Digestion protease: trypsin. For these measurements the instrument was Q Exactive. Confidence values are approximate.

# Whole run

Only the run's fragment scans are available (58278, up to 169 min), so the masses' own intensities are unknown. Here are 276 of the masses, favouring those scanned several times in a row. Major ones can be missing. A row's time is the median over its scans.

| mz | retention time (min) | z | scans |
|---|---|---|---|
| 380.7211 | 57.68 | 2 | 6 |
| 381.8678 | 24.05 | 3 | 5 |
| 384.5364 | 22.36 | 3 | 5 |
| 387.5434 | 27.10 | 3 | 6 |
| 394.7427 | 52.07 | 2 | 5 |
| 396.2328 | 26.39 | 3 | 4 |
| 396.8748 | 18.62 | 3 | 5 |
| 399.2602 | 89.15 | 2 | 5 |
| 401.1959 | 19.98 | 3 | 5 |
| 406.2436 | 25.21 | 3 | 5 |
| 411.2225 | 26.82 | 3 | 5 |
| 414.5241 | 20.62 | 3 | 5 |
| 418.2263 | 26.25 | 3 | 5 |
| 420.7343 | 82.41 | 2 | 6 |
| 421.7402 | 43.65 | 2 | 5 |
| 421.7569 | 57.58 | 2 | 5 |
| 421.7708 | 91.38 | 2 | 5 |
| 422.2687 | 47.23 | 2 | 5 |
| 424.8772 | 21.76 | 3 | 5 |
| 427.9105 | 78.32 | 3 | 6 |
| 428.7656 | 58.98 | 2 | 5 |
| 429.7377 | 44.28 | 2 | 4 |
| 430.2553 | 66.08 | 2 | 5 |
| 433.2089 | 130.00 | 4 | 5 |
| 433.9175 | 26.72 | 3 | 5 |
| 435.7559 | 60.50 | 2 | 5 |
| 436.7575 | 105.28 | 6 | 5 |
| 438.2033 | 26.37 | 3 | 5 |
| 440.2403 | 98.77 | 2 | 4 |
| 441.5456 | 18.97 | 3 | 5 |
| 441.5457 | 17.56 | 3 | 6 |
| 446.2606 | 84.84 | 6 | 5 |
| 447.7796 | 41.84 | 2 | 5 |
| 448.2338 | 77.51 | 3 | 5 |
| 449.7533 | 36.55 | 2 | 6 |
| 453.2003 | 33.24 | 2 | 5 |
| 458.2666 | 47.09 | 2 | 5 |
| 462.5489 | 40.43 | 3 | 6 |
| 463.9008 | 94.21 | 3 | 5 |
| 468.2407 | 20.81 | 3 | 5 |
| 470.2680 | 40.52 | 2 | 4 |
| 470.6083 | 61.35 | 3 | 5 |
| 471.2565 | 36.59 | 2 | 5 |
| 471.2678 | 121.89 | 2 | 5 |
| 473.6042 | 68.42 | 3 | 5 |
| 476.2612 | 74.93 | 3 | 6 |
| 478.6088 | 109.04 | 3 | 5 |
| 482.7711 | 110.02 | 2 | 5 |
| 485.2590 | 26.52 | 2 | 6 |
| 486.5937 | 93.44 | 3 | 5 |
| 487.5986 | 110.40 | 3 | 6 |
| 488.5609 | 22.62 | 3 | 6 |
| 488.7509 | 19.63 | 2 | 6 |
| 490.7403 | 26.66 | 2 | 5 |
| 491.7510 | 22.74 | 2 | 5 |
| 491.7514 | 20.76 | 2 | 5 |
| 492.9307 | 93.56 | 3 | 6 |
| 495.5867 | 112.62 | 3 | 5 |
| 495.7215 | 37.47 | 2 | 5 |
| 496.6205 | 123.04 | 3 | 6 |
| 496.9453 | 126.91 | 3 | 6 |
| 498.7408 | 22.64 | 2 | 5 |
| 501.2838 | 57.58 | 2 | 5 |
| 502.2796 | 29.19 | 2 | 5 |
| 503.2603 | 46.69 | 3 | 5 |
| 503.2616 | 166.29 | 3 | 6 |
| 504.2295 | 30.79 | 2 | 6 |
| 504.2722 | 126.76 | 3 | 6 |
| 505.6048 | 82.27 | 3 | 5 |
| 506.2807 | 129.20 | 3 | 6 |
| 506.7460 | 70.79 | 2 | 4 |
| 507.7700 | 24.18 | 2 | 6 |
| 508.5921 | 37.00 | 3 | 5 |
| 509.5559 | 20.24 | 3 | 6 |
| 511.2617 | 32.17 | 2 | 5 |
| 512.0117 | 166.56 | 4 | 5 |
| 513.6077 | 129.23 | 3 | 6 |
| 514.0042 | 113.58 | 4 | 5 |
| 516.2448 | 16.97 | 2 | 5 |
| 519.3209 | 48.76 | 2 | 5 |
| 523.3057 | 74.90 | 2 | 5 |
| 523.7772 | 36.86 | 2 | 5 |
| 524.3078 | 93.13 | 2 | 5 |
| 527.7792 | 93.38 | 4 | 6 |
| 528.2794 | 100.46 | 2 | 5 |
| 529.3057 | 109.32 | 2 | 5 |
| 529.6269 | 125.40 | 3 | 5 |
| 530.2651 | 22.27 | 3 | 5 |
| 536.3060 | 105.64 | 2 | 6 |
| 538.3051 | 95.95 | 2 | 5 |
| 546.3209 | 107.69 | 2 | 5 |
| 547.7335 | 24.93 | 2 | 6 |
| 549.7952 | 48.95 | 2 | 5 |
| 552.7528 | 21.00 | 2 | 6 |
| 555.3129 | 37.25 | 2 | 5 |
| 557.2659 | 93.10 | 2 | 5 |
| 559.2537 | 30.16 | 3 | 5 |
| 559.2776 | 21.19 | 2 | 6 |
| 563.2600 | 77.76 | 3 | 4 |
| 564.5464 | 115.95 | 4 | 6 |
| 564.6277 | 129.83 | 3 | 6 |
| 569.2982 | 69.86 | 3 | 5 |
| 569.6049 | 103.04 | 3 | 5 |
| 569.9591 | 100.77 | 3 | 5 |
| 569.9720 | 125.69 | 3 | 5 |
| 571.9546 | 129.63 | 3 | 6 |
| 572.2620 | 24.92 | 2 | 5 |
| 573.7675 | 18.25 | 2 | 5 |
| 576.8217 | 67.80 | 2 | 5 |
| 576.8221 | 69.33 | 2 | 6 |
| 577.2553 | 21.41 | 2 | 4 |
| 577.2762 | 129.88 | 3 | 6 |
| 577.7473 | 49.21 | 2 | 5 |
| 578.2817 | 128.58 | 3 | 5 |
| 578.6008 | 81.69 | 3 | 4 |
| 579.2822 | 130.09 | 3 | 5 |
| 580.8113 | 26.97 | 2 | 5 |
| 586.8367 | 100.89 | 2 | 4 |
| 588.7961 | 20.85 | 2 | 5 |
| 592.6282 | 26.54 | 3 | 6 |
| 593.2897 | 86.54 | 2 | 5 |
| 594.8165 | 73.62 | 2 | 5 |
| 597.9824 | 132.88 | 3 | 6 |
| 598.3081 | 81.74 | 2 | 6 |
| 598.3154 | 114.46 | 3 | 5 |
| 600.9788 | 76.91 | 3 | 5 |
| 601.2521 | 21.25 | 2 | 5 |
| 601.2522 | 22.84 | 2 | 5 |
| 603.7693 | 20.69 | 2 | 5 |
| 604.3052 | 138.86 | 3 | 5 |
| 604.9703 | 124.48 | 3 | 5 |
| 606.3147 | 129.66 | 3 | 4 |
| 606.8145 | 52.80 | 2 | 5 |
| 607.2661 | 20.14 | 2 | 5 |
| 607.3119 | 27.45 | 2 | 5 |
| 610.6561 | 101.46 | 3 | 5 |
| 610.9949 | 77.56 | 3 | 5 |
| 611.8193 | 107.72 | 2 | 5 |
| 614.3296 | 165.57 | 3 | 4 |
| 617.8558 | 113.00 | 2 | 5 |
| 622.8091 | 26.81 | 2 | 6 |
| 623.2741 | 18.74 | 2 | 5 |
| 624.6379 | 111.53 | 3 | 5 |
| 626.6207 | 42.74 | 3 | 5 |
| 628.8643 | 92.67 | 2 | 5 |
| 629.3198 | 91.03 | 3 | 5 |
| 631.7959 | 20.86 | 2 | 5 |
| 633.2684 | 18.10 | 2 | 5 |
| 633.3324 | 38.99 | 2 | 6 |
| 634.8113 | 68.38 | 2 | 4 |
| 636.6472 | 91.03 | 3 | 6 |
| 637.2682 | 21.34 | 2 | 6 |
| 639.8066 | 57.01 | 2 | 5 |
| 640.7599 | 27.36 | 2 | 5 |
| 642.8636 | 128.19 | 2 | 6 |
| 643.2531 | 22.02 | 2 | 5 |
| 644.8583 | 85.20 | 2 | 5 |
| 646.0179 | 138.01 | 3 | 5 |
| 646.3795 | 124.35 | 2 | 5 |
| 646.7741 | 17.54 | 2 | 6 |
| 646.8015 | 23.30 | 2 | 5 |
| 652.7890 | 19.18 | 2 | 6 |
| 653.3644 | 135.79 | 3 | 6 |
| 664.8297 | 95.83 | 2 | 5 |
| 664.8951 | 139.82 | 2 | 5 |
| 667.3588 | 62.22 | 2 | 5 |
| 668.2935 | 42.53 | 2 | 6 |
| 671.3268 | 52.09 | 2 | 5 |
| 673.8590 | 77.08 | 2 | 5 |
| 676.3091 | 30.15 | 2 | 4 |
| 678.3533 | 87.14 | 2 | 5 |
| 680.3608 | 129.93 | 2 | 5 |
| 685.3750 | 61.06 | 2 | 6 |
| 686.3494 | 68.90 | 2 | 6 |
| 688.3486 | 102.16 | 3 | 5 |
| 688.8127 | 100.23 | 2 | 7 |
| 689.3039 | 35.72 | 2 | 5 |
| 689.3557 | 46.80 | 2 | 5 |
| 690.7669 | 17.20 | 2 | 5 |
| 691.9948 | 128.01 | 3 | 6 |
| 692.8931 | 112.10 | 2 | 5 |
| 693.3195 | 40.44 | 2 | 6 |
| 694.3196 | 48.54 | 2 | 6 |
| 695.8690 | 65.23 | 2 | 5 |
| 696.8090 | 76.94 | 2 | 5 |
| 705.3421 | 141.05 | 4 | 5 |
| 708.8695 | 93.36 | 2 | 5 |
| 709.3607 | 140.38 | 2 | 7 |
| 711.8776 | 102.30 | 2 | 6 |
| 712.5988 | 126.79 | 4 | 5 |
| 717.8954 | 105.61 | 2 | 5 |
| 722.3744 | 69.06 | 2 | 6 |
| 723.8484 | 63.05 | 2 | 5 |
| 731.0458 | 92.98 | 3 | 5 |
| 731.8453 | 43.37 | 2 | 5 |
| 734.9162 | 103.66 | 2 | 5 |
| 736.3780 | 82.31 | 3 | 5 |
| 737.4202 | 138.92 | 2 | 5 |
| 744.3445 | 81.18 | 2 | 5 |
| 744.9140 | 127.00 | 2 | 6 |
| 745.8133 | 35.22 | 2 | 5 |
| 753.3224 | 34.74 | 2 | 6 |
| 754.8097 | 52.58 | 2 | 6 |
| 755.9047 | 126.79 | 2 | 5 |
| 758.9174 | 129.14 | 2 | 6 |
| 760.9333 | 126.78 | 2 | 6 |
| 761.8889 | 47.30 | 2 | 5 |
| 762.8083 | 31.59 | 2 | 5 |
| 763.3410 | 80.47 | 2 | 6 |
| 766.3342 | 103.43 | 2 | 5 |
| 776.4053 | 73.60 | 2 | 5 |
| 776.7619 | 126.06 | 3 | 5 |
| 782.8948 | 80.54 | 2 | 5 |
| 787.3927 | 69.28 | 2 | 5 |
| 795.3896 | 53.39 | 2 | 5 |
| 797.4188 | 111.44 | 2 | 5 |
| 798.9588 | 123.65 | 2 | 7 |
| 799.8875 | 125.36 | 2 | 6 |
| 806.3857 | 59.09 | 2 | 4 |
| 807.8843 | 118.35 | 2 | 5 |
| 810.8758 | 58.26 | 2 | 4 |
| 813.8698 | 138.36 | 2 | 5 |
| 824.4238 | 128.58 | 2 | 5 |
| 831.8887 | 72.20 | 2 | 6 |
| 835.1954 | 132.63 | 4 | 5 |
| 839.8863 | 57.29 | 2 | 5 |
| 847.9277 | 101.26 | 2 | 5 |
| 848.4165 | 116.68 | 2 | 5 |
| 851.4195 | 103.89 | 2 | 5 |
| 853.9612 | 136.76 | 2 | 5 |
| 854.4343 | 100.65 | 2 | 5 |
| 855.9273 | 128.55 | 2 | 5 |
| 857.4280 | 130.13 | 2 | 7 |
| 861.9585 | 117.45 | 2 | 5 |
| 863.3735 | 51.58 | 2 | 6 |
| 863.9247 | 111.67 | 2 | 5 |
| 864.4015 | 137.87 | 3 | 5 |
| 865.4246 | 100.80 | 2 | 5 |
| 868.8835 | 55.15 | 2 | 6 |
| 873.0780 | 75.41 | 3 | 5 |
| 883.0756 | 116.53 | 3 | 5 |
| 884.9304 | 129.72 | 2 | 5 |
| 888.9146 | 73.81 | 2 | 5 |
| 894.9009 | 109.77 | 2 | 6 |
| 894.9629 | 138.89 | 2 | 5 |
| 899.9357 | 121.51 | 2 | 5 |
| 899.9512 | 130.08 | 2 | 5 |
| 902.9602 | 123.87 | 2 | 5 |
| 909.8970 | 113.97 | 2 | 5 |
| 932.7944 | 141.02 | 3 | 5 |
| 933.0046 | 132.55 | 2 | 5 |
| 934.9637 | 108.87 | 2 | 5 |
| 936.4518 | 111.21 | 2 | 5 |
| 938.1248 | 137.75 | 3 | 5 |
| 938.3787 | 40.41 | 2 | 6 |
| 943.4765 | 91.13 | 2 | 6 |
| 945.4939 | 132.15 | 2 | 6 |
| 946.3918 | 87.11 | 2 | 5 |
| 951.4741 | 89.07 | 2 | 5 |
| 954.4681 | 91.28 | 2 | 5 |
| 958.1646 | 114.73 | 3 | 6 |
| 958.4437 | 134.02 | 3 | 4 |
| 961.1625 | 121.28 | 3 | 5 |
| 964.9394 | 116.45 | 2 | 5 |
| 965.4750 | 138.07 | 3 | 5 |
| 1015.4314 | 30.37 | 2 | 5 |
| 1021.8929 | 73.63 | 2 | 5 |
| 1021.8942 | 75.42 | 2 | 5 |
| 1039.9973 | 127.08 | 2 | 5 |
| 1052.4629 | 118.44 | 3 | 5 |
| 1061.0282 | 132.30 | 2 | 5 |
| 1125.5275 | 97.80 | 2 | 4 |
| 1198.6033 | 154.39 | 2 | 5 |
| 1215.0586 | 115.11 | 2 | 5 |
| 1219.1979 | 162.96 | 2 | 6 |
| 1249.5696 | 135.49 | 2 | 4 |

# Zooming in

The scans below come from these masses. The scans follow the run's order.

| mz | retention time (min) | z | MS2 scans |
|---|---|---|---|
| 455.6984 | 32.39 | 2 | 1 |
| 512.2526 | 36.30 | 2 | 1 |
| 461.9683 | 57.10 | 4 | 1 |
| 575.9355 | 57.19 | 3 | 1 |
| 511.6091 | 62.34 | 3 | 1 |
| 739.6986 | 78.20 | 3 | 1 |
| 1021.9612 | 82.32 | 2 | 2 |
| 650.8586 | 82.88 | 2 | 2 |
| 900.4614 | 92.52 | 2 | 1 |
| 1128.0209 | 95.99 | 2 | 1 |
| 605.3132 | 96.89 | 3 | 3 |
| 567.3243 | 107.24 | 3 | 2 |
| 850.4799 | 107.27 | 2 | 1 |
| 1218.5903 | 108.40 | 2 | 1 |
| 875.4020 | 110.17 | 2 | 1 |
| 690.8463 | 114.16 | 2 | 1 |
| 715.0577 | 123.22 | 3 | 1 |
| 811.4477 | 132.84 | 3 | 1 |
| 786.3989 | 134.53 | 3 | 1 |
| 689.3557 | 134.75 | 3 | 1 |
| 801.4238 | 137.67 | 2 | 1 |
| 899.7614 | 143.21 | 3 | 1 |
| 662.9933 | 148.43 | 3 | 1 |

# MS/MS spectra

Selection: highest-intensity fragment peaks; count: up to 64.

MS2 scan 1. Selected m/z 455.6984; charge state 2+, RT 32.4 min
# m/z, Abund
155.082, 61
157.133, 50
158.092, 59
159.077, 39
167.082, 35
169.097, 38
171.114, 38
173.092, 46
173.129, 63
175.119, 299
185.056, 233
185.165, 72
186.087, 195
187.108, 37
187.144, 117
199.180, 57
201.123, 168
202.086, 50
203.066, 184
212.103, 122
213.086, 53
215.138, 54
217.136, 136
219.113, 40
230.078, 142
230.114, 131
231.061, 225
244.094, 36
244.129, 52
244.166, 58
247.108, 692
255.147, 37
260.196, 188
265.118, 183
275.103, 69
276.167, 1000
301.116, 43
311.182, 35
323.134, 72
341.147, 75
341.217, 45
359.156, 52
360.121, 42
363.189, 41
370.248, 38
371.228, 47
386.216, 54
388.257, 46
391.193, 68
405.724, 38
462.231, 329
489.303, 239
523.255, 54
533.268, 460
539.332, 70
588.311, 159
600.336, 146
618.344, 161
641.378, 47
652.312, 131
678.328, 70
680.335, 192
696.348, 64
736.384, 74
Peptide call: DDFAADTR, high
Peak labels: y1 (175.119), y2 (276.167), y3 (391.193), y4 (462.231), y5 (533.268), y6 (680.335), b2 (231.061), y1-NH3 (158.092), b3-H2O (360.121), a2 (203.066), internal AADT (359.156)

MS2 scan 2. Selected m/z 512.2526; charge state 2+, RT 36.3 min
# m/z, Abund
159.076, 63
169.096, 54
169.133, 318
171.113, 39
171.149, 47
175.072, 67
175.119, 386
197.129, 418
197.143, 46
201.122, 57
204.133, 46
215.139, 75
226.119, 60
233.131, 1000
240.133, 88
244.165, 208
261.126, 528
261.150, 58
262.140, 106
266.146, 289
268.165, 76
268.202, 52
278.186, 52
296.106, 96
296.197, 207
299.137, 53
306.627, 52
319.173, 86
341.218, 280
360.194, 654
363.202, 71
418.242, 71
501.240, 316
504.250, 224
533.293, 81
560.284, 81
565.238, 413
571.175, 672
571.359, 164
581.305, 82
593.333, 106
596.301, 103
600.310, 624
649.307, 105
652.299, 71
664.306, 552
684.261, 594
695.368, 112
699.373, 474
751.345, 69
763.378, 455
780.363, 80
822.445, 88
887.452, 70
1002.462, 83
Peptide call: not identified

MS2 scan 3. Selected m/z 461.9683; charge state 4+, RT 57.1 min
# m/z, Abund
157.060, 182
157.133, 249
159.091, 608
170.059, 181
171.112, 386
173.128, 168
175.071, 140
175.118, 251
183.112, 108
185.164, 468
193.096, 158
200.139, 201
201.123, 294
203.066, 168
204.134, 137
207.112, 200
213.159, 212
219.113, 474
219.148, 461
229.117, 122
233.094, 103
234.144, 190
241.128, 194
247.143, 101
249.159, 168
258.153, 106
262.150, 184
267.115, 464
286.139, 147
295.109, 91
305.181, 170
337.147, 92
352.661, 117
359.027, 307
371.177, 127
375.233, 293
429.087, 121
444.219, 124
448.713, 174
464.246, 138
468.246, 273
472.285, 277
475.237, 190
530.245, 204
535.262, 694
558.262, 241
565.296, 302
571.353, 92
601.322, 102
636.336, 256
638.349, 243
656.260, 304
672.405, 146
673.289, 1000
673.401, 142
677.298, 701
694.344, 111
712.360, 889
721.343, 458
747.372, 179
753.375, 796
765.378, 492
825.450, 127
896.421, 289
Peptide call: TREGNDLYMEMK[Methyl]ESK, low; TREGNDLYMEMKE[Methyl]SK, low
These differ only in where the modification sits.
Peak labels, assuming the first: y2 (234.144), y5 (636.336), y6 (765.378), y7 (896.421), y7 2+ (448.713), y8 2+ (530.245), b2 (258.153), b4 (444.219), b5 (558.262), b6 (673.289), b6 2+ (337.147), y6-H2O (747.372), b2-NH3 (241.128), b6-NH3 (656.260)

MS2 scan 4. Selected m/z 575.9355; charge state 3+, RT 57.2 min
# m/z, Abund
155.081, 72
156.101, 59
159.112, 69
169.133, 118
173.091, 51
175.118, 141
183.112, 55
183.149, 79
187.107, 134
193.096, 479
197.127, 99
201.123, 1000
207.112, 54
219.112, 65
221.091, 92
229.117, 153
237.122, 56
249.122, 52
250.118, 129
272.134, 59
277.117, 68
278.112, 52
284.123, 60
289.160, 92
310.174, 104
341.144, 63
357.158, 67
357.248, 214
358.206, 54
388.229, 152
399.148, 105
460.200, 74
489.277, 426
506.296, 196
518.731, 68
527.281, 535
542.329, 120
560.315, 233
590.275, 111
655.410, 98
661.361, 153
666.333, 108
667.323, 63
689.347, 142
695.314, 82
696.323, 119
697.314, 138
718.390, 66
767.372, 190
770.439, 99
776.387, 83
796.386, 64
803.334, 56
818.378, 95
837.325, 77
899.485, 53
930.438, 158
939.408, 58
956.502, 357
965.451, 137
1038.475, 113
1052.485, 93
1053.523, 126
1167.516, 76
Peptide call: DIDSKEDFDTATVNR, very high
Peak labels: y1 (175.118), y2 (289.160), y3 (388.229), y4 (489.277), y5 (560.315), y6 (661.361), y7 (776.387), y9 (1038.475), y10 (1167.516), b2 (229.117), b7 (803.334), y2-NH3 (272.134), a2 (201.123), internal DSKE (460.200)

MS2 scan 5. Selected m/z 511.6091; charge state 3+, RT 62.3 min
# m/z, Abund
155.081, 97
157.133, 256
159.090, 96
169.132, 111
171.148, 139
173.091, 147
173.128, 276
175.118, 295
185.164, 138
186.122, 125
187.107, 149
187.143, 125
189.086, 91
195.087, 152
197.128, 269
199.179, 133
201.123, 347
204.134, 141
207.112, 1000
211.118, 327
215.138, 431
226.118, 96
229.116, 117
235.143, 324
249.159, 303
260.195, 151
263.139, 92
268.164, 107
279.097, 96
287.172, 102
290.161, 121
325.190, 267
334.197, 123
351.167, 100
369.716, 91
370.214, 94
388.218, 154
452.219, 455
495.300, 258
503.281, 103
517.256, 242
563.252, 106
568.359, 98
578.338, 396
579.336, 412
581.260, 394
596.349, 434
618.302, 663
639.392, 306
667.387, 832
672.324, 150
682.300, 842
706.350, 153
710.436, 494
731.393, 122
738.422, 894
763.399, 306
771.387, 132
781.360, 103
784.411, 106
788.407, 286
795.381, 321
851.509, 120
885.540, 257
Peptide call: ARPGLTAALTETM[Oxidation]GK, very high
Peak labels: y2 (204.134), y3 (351.167), y4 (452.219), y5 (581.260), y6 (682.300), y7 (795.381), y14 2+ (731.393), b5 (495.300), b6 (596.349), b7 (667.387), b7 2+ (334.197), b8 (738.422), b8 2+ (369.716), b9 (851.509), y2-H2O (186.122), y2-NH3 (187.107), y3-CH4SO (287.172), y4-CH4SO (388.218), y5-H2O (563.252), b2-NH3 (211.118), b6-H2O (578.338), b6-NH3 2+ (290.161), b7-H2O 2+ (325.190), a6 (568.359), a7 (639.392), internal PG (155.081), internal TA (173.091), internal LT-CO (187.143), internal LT-H2O (197.128), internal LT (215.138), internal PGL (268.164)

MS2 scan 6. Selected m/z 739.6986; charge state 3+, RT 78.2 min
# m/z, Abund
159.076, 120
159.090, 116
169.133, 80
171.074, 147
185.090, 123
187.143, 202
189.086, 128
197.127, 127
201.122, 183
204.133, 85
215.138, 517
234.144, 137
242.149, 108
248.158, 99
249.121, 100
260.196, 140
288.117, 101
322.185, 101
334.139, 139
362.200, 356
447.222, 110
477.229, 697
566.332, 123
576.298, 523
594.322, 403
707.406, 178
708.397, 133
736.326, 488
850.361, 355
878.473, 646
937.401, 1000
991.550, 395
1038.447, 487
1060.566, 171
Peptide call: ITLEHIGGGLSTTSNC[Carbamidomethyl]VDNTK, very high
Peak labels: y2 (248.158), y3 (362.200), y4 (477.229), y5 (576.298), y6 (736.326), y7 (850.361), y8 (937.401), y9 (1038.447), b2 (215.138), b5 (594.322), b6 (707.406), b9 (878.473), b10 (991.550), b2-H2O (197.127), b11-H2O (1060.566), a2 (187.143), internal ST-H2O (171.074), internal ST (189.086), internal LS (201.122)

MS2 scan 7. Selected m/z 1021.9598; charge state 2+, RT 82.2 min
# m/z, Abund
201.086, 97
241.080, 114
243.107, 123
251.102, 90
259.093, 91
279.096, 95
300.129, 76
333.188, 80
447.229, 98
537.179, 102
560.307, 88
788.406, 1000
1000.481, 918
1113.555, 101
Peptide call: NQGADSDNQLPDPMLNTGR, high
Peak labels: y3 (333.188), y4 (447.229), y5 (560.307), y7 (788.406), y9 (1000.481), y10 (1113.555), b2 (243.107), b3 (300.129)

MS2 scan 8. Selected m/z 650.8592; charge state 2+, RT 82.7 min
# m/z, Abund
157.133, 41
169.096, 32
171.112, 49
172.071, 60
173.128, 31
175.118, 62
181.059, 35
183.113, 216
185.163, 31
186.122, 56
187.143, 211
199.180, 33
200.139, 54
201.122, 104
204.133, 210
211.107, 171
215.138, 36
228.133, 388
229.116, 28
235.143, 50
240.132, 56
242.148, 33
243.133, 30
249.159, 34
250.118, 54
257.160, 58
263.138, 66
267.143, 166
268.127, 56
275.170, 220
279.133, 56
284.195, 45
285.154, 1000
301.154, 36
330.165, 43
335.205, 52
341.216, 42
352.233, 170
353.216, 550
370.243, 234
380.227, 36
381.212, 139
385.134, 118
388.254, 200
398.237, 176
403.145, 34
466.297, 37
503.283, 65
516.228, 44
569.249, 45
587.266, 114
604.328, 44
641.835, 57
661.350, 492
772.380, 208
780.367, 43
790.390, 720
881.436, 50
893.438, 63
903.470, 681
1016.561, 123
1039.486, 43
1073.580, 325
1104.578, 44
Peptide call: LNGLIEGTDLAGK, very high
Peak labels: y2 (204.133), y3 (275.170), y4 (388.254), y5 (503.283), y6 (604.328), y7 (661.350), y8 (790.390), y9 (903.470), y10 (1016.561), y11 (1073.580), b2 (228.133), b3 (285.154), b4 (398.237), y2-H2O (186.122), y4-H2O (370.243), y8-H2O (772.380), b2-NH3 (211.107), b3-H2O (267.143), b3-NH3 (268.127), b4-H2O (380.227), b4-NH3 (381.212), a2 (200.139), a3 (257.160), internal GL (171.112), internal NG (172.071), internal DL-CO (201.122), internal IE-CO (215.138), internal DL (229.116), internal LAG (242.148), internal IE (243.133), internal GLI (284.195), internal TDL (330.165), internal EGTD (403.145)

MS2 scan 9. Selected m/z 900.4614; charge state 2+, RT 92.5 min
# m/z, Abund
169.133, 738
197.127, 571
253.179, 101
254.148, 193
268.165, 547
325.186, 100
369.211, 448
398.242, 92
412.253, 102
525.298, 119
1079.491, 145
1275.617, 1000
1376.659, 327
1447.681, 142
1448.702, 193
Peptide call: GVPVATPVFDGANEGEIK, high
Peak labels: y10 (1079.491), y12 (1275.617), y13 (1376.659), b3 (254.148), b6 (525.298), internal PVA (268.165), internal PVAT (369.211)

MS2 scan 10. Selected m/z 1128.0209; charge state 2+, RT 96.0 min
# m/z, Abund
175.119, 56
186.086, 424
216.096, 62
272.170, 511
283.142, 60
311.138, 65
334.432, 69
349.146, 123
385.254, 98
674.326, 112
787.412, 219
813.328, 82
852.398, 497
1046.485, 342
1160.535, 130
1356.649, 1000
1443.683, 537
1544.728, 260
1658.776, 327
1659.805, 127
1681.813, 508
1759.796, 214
Peptide call: GQYFTNTSPVNGSDIC[Carbamidomethyl]EIPR, very high
Peak labels: y1 (175.119), y2 (272.170), y3 (385.254), y5 (674.326), y6 (787.412), y9 (1046.485), y10 (1160.535), y12 (1356.649), y13 (1443.683), y14 (1544.728), y15 (1658.776), b2 (186.086), b3 (349.146), internal TN (216.096), internal YF-CO (283.142), internal YF (311.138)

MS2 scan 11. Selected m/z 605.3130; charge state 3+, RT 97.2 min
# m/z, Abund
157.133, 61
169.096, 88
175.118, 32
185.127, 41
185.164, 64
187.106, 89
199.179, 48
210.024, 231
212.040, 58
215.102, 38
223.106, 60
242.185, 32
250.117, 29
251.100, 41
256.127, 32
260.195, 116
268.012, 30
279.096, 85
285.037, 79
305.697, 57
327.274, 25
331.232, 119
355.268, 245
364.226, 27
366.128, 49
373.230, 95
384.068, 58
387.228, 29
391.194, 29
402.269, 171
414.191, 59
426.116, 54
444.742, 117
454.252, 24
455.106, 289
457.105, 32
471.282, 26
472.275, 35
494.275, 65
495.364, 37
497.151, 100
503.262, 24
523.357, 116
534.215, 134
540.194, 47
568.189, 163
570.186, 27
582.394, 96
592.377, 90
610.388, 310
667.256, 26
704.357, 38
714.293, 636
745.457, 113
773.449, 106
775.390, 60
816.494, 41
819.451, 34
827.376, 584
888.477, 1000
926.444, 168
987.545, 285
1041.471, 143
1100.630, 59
Peptide call: unidentified

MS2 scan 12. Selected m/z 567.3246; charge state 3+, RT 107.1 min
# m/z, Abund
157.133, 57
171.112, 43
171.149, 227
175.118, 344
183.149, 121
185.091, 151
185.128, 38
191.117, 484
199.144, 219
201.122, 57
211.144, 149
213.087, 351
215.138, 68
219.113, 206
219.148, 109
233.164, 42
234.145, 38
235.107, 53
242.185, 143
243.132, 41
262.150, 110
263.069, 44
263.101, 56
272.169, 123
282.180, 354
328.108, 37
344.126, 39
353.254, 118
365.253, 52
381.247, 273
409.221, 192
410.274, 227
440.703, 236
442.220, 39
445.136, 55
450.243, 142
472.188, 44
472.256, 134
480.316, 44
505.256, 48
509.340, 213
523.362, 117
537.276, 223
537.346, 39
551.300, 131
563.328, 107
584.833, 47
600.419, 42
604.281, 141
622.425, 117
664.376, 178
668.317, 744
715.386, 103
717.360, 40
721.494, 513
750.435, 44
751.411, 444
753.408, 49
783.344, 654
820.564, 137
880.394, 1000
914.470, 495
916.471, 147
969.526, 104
Peptide call: VVLKPLAVPDMQFSR, very high
Peak labels: y1 (175.118), y2 (262.150), y3 (409.221), y4 (537.276), y5 (668.317), y6 (783.344), y7 (880.394), y7 2+ (440.703), y13 2+ (751.411), b2 (199.144), b7 (721.494), b8 (820.564), a2 (171.149), internal LA-CO (157.133), internal AV (171.112), internal PL-CO (183.149), internal PD-CO (185.091), internal LA (185.128), internal PL (211.144), internal PD (213.087), internal FS (235.107), internal LK (242.185), internal PLA (282.180), internal PDM (344.126), internal PLAV (381.247), internal KPLA (410.274), internal PDMQ (472.188)

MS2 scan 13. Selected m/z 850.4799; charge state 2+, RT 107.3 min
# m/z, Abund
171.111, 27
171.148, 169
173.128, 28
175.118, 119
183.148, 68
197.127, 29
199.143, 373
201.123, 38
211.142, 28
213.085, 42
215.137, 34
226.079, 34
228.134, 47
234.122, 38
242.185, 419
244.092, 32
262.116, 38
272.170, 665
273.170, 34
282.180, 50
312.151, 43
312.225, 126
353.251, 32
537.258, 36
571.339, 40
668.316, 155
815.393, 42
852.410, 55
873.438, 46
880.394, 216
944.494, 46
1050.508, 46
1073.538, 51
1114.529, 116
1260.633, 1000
Same neutral mass as scan 12, at another charge and at about the same time. The peaks in common include scan 12's b2, y1, y5 and y7.
Peptide call: VVLKPLAVPDMQFSR, very high
Peak labels: y1 (175.118), y5 (668.316), y7 (880.394), y9 (1050.508), y11 (1260.633), b2 (199.143), b3 (312.225), a2 (171.148), internal AV (171.111), internal PL-CO (183.148), internal VP (197.127), internal PL (211.142), internal PD (213.085), internal LK (242.185), internal PLA (282.180), internal VPD (312.151)

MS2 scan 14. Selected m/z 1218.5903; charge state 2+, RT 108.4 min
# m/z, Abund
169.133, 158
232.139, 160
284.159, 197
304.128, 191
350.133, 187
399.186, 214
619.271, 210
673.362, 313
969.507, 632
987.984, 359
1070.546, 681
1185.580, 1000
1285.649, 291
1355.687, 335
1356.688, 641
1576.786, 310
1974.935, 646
Peptide call: EYGLPVSDGYAVDTPQAAVEAAGR, high
Peak labels: y2 (232.139), y7 (673.362), y10 (969.507), y11 (1070.546), y12 (1185.580), y14 (1355.687), b3 (350.133), internal PVS (284.159), internal PVSD (399.186), internal PVSDGY (619.271)

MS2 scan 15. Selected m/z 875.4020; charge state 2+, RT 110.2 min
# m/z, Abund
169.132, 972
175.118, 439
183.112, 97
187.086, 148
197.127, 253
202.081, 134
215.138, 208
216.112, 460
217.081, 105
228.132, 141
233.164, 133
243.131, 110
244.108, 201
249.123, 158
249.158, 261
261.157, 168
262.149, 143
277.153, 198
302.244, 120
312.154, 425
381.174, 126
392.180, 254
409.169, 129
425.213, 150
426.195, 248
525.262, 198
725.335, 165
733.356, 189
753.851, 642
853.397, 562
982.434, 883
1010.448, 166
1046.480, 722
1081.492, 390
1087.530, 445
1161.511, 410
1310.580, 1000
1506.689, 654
Peptide call: GWPVDNVEQNWYSR, very high
Peak labels: y1 (175.118), y2 (262.149), y3 (425.213), y5 (725.335), y6 (853.397), y7 (982.434), y8 (1081.492), y10 (1310.580), y12 (1506.689), y12 2+ (753.851), b2 (244.108), a2 (216.112), internal PV-CO (169.132), internal PV (197.127), internal PVD (312.154), internal PVDN (426.195), internal PVDNV (525.262)

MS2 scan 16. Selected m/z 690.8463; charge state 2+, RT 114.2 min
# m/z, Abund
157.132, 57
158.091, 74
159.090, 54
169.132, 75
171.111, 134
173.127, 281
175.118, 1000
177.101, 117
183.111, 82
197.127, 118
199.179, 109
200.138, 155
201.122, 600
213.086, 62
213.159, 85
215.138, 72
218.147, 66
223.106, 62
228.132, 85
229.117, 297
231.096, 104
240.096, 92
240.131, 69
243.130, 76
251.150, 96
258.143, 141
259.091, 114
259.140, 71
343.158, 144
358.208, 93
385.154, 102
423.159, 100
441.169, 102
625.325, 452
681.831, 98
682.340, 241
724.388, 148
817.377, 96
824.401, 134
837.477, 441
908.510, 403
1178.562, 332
Peptide call: unassigned

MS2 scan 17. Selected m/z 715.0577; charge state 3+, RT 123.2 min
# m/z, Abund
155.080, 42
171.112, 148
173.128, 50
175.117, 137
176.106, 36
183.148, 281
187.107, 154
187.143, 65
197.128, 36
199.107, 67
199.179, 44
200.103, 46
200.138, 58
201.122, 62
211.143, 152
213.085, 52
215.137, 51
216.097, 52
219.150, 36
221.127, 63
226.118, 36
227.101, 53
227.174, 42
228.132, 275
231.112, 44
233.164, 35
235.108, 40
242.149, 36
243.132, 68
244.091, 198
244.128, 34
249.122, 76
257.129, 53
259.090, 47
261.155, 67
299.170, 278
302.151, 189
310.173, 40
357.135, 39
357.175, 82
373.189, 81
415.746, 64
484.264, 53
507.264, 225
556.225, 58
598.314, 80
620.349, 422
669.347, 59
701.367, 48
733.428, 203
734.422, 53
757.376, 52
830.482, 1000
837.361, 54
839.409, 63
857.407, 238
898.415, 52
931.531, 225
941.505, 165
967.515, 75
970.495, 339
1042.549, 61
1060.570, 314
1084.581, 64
Peptide call: GLMAKPDGSIIETPIIANFR, very high
Peak labels: y1 (175.117), y4 (507.264), y5 (620.349), y6 (733.428), y7 (830.482), y7 2+ (415.746), y8 (931.531), y9 (1060.570), b2 (171.112), b3 (302.151), b4 (373.189), b9 (857.407), b10 (970.495), b9-H2O (839.409), internal SI-CO (173.128), internal PI-CO (183.148), internal TP (199.107), internal II-CO (199.179), internal AK (200.138), internal SI (201.122), internal PI (211.143), internal PD (213.085), internal IE-CO (215.137), internal II (227.174), internal IE (243.132), internal IAN (299.170), internal PDGS (357.135)

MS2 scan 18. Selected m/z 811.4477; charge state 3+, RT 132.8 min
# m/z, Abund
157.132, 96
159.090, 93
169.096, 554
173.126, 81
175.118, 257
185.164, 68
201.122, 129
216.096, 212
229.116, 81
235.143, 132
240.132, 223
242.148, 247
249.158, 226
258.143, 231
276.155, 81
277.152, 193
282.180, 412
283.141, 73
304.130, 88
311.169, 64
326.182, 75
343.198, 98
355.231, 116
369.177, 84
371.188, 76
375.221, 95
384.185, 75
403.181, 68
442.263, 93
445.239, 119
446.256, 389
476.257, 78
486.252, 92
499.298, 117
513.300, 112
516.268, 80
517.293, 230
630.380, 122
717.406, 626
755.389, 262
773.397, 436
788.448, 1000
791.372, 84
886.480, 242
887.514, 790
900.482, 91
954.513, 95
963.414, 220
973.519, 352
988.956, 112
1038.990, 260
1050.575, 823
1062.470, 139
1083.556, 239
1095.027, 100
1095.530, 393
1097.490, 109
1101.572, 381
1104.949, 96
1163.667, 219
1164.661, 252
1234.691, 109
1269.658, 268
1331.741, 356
Peptide call: EKLDSTVISQPAIYVASLAAVEK, very high
Peak labels: y2 (276.155), y3 (375.221), y4 (446.256), y5 (517.293), y6 (630.380), y7 (717.406), y8 (788.448), y9 (887.514), y10 (1050.575), y11 (1163.667), y12 (1234.691), y13 (1331.741), b2 (258.143), b4 (486.252), b7 (773.397), b8 (886.480), b9 (973.519), b10 (1101.572), b12 (1269.658), b2-H2O (240.132), b7-H2O (755.389), b10-H2O (1083.556), internal PA (169.096), internal TV-CO (173.126), internal TV (201.122), internal SQ (216.096), internal LD (229.116), internal AAV (242.148), internal IY-CO (249.158), internal IY (277.152), internal PAI (282.180), internal LAAV (355.231), internal AAVE (371.188), internal SQPA (384.185), internal DSTV (403.181), internal PAIY (445.239), y11 iso1 (1164.661)

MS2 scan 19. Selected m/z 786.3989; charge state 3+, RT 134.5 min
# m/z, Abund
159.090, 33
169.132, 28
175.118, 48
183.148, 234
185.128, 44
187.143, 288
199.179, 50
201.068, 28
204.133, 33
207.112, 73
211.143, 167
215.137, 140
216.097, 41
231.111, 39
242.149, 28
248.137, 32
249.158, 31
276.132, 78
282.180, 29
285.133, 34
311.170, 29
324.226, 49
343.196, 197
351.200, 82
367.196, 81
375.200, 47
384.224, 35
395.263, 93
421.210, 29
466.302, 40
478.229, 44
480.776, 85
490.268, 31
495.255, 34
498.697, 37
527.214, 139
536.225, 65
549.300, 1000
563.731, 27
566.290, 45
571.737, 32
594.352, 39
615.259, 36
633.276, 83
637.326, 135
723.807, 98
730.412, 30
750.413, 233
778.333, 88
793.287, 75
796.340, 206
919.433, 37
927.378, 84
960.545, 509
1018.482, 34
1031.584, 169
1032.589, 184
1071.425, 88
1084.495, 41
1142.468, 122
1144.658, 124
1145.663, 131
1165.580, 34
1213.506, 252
Peptide call: HFFNSYMSGAALAPILAAQYGK, very high
Peak labels: y2 (204.133), y3 (367.196), y4 (495.255), y5 (566.290), y6 (637.326), y7 (750.413), y9 (960.545), y9 2+ (480.776), y10 (1031.584), y11 (1144.658), b2 (285.133), b5 (633.276), b6 (796.340), b7 (927.378), b9 (1071.425), b9 2+ (536.225), b10 (1142.468), b10 2+ (571.737), b11 (1213.506), y4-NH3 (478.229), b5-H2O (615.259), b6-H2O (778.333), b8-H2O 2+ (498.697), b9-H2O 2+ (527.214), internal PI-CO (183.148), internal AL (185.128), internal PI (211.143), internal SGA (216.097), internal LAP (282.180), internal PIL (324.226), internal LAAQ (384.224), internal LAPI (395.263), internal PILAA (466.302), y10 iso1 (1032.589), y11 iso1 (1145.663)

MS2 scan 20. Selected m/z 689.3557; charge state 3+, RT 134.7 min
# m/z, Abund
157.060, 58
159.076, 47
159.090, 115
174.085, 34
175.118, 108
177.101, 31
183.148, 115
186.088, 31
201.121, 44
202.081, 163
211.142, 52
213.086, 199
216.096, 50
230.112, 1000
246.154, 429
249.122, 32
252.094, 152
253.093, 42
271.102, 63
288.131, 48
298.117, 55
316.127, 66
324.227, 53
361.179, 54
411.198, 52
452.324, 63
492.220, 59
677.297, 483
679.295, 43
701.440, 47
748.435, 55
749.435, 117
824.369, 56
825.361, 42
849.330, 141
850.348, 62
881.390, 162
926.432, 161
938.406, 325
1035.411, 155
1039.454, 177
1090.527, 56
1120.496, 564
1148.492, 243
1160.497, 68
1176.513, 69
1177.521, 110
Peptide call: EWIKPILFTGGFGQMDAR, very high
Peak labels: y1 (175.118), y2 (246.154), y3 (361.179), y4 (492.220), y6 (677.297), y7 (824.369), y8 (881.390), y9 (938.406), y10 (1039.454), b2 (316.127), b2-H2O (298.117), b3-H2O (411.198), b6-H2O (749.435), a2 (288.131), internal TGG (216.096), internal PIL (324.227), W immonium (159.090)

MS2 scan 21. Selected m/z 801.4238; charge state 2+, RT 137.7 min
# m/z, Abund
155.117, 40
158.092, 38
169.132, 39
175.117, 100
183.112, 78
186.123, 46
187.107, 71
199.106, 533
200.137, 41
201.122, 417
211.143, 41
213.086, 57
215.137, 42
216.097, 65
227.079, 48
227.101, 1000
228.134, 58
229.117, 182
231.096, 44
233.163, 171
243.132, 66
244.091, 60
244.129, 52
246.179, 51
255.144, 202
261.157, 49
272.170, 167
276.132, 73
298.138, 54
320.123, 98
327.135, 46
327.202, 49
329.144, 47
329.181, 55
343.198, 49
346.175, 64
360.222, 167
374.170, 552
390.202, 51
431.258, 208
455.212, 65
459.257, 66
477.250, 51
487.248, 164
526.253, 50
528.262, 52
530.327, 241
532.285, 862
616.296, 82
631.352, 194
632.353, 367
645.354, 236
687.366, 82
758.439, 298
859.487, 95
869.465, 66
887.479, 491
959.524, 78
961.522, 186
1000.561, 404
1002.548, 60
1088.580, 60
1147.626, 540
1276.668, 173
Peptide call: DLPEFIEIDVANVK, very high
Peak labels: y2 (246.179), y3 (360.222), y4 (431.258), y5 (530.327), y6 (645.354), y7 (758.439), y8 (887.479), y9 (1000.561), y10 (1147.626), y11 (1276.668), y12 2+ (687.366), b2 (229.117), b4 (455.212), y3-NH3 (343.198), y8-H2O (869.465), a2 (201.122), internal PEF (374.170), internal EFI (390.202), internal PEFIE (616.296)

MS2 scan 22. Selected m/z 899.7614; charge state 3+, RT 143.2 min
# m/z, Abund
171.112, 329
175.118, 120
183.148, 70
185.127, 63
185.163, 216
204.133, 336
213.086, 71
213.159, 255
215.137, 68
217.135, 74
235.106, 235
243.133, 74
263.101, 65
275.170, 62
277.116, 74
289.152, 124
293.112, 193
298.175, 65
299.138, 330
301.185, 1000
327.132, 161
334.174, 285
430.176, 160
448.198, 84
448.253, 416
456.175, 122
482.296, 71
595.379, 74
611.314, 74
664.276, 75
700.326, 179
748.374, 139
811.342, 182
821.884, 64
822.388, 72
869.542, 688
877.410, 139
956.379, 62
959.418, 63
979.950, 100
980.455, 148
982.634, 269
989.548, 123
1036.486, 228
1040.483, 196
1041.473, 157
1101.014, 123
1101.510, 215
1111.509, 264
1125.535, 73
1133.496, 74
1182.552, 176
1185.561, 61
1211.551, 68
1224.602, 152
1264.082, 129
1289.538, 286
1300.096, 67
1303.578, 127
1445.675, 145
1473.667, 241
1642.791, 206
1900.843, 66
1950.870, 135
Peptide call: VAYYELMNAPDLALAYEHYFPGK with a sodium ion in place of a proton (+21.982 Da) (unlocalised), high
Peak labels: y2 (204.133), y3 (301.185), y4 (448.253), y5 (611.314), y6 (748.374), y7 (877.410), y8 (1040.483), y9 (1111.509), y10 (1224.602), y14 (1642.791), y14 2+ (821.884), y17 2+ (979.950), y18 2+ (1036.486), y19 2+ (1101.014), y20 2+ (1182.552), y21 2+ (1264.082), b2 (171.112), b3 (334.174), b11 (1289.538), b13 (1473.667), a13 (1445.675), internal LA (185.127), internal EL-CO (215.137), internal AY (235.106), internal EL (243.133), internal YE (293.112), internal YY-CO (299.138), internal YY (327.132), internal HYF (448.198), internal YYE (456.175), y14 2+ iso1 (822.388), y17 2+ iso1 (980.455), y19 2+ iso1 (1101.510)

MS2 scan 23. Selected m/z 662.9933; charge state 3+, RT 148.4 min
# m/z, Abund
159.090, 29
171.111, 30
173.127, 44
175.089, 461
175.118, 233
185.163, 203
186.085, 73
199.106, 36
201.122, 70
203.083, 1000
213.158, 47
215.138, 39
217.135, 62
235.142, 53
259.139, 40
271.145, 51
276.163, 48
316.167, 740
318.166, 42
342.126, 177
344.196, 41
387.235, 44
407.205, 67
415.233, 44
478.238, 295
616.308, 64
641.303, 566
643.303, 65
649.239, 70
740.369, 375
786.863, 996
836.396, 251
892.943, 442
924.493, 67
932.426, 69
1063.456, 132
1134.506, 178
Peptide call: no peptide assigned

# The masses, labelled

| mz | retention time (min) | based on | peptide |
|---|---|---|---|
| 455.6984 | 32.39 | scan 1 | DDFAADTR |
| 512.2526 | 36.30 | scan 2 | unassigned |
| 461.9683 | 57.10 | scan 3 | TREGNDLYMEMK[Methyl]ESK (site uncertain) |
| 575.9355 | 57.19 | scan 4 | DIDSKEDFDTATVNR |
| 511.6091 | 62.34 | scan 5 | ARPGLTAALTETM[Oxidation]GK |
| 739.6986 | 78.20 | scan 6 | ITLEHIGGGLSTTSNC[Carbamidomethyl]VDNTK |
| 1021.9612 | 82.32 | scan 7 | NQGADSDNQLPDPMLNTGR |
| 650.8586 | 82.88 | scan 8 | LNGLIEGTDLAGK |
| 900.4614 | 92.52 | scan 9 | GVPVATPVFDGANEGEIK |
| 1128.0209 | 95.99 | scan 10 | GQYFTNTSPVNGSDIC[Carbamidomethyl]EIPR |
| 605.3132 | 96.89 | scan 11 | unassigned |
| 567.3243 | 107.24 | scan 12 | VVLKPLAVPDMQFSR |
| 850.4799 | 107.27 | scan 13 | VVLKPLAVPDMQFSR |
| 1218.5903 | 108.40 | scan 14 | EYGLPVSDGYAVDTPQAAVEAAGR |
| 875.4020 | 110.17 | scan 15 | GWPVDNVEQNWYSR |
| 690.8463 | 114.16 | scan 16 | unassigned |
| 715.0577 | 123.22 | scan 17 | GLMAKPDGSIIETPIIANFR |
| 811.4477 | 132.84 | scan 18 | EKLDSTVISQPAIYVASLAAVEK |
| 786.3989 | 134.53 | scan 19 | HFFNSYMSGAALAPILAAQYGK |
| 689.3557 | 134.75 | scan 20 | EWIKPILFTGGFGQMDAR |
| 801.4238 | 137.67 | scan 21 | DLPEFIEIDVANVK |
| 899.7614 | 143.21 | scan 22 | VAYYELMNAPDLALAYEHYFPGK plus a sodium ion in place of a proton (+21.982 Da), site not determined |
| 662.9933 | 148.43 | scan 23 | unassigned |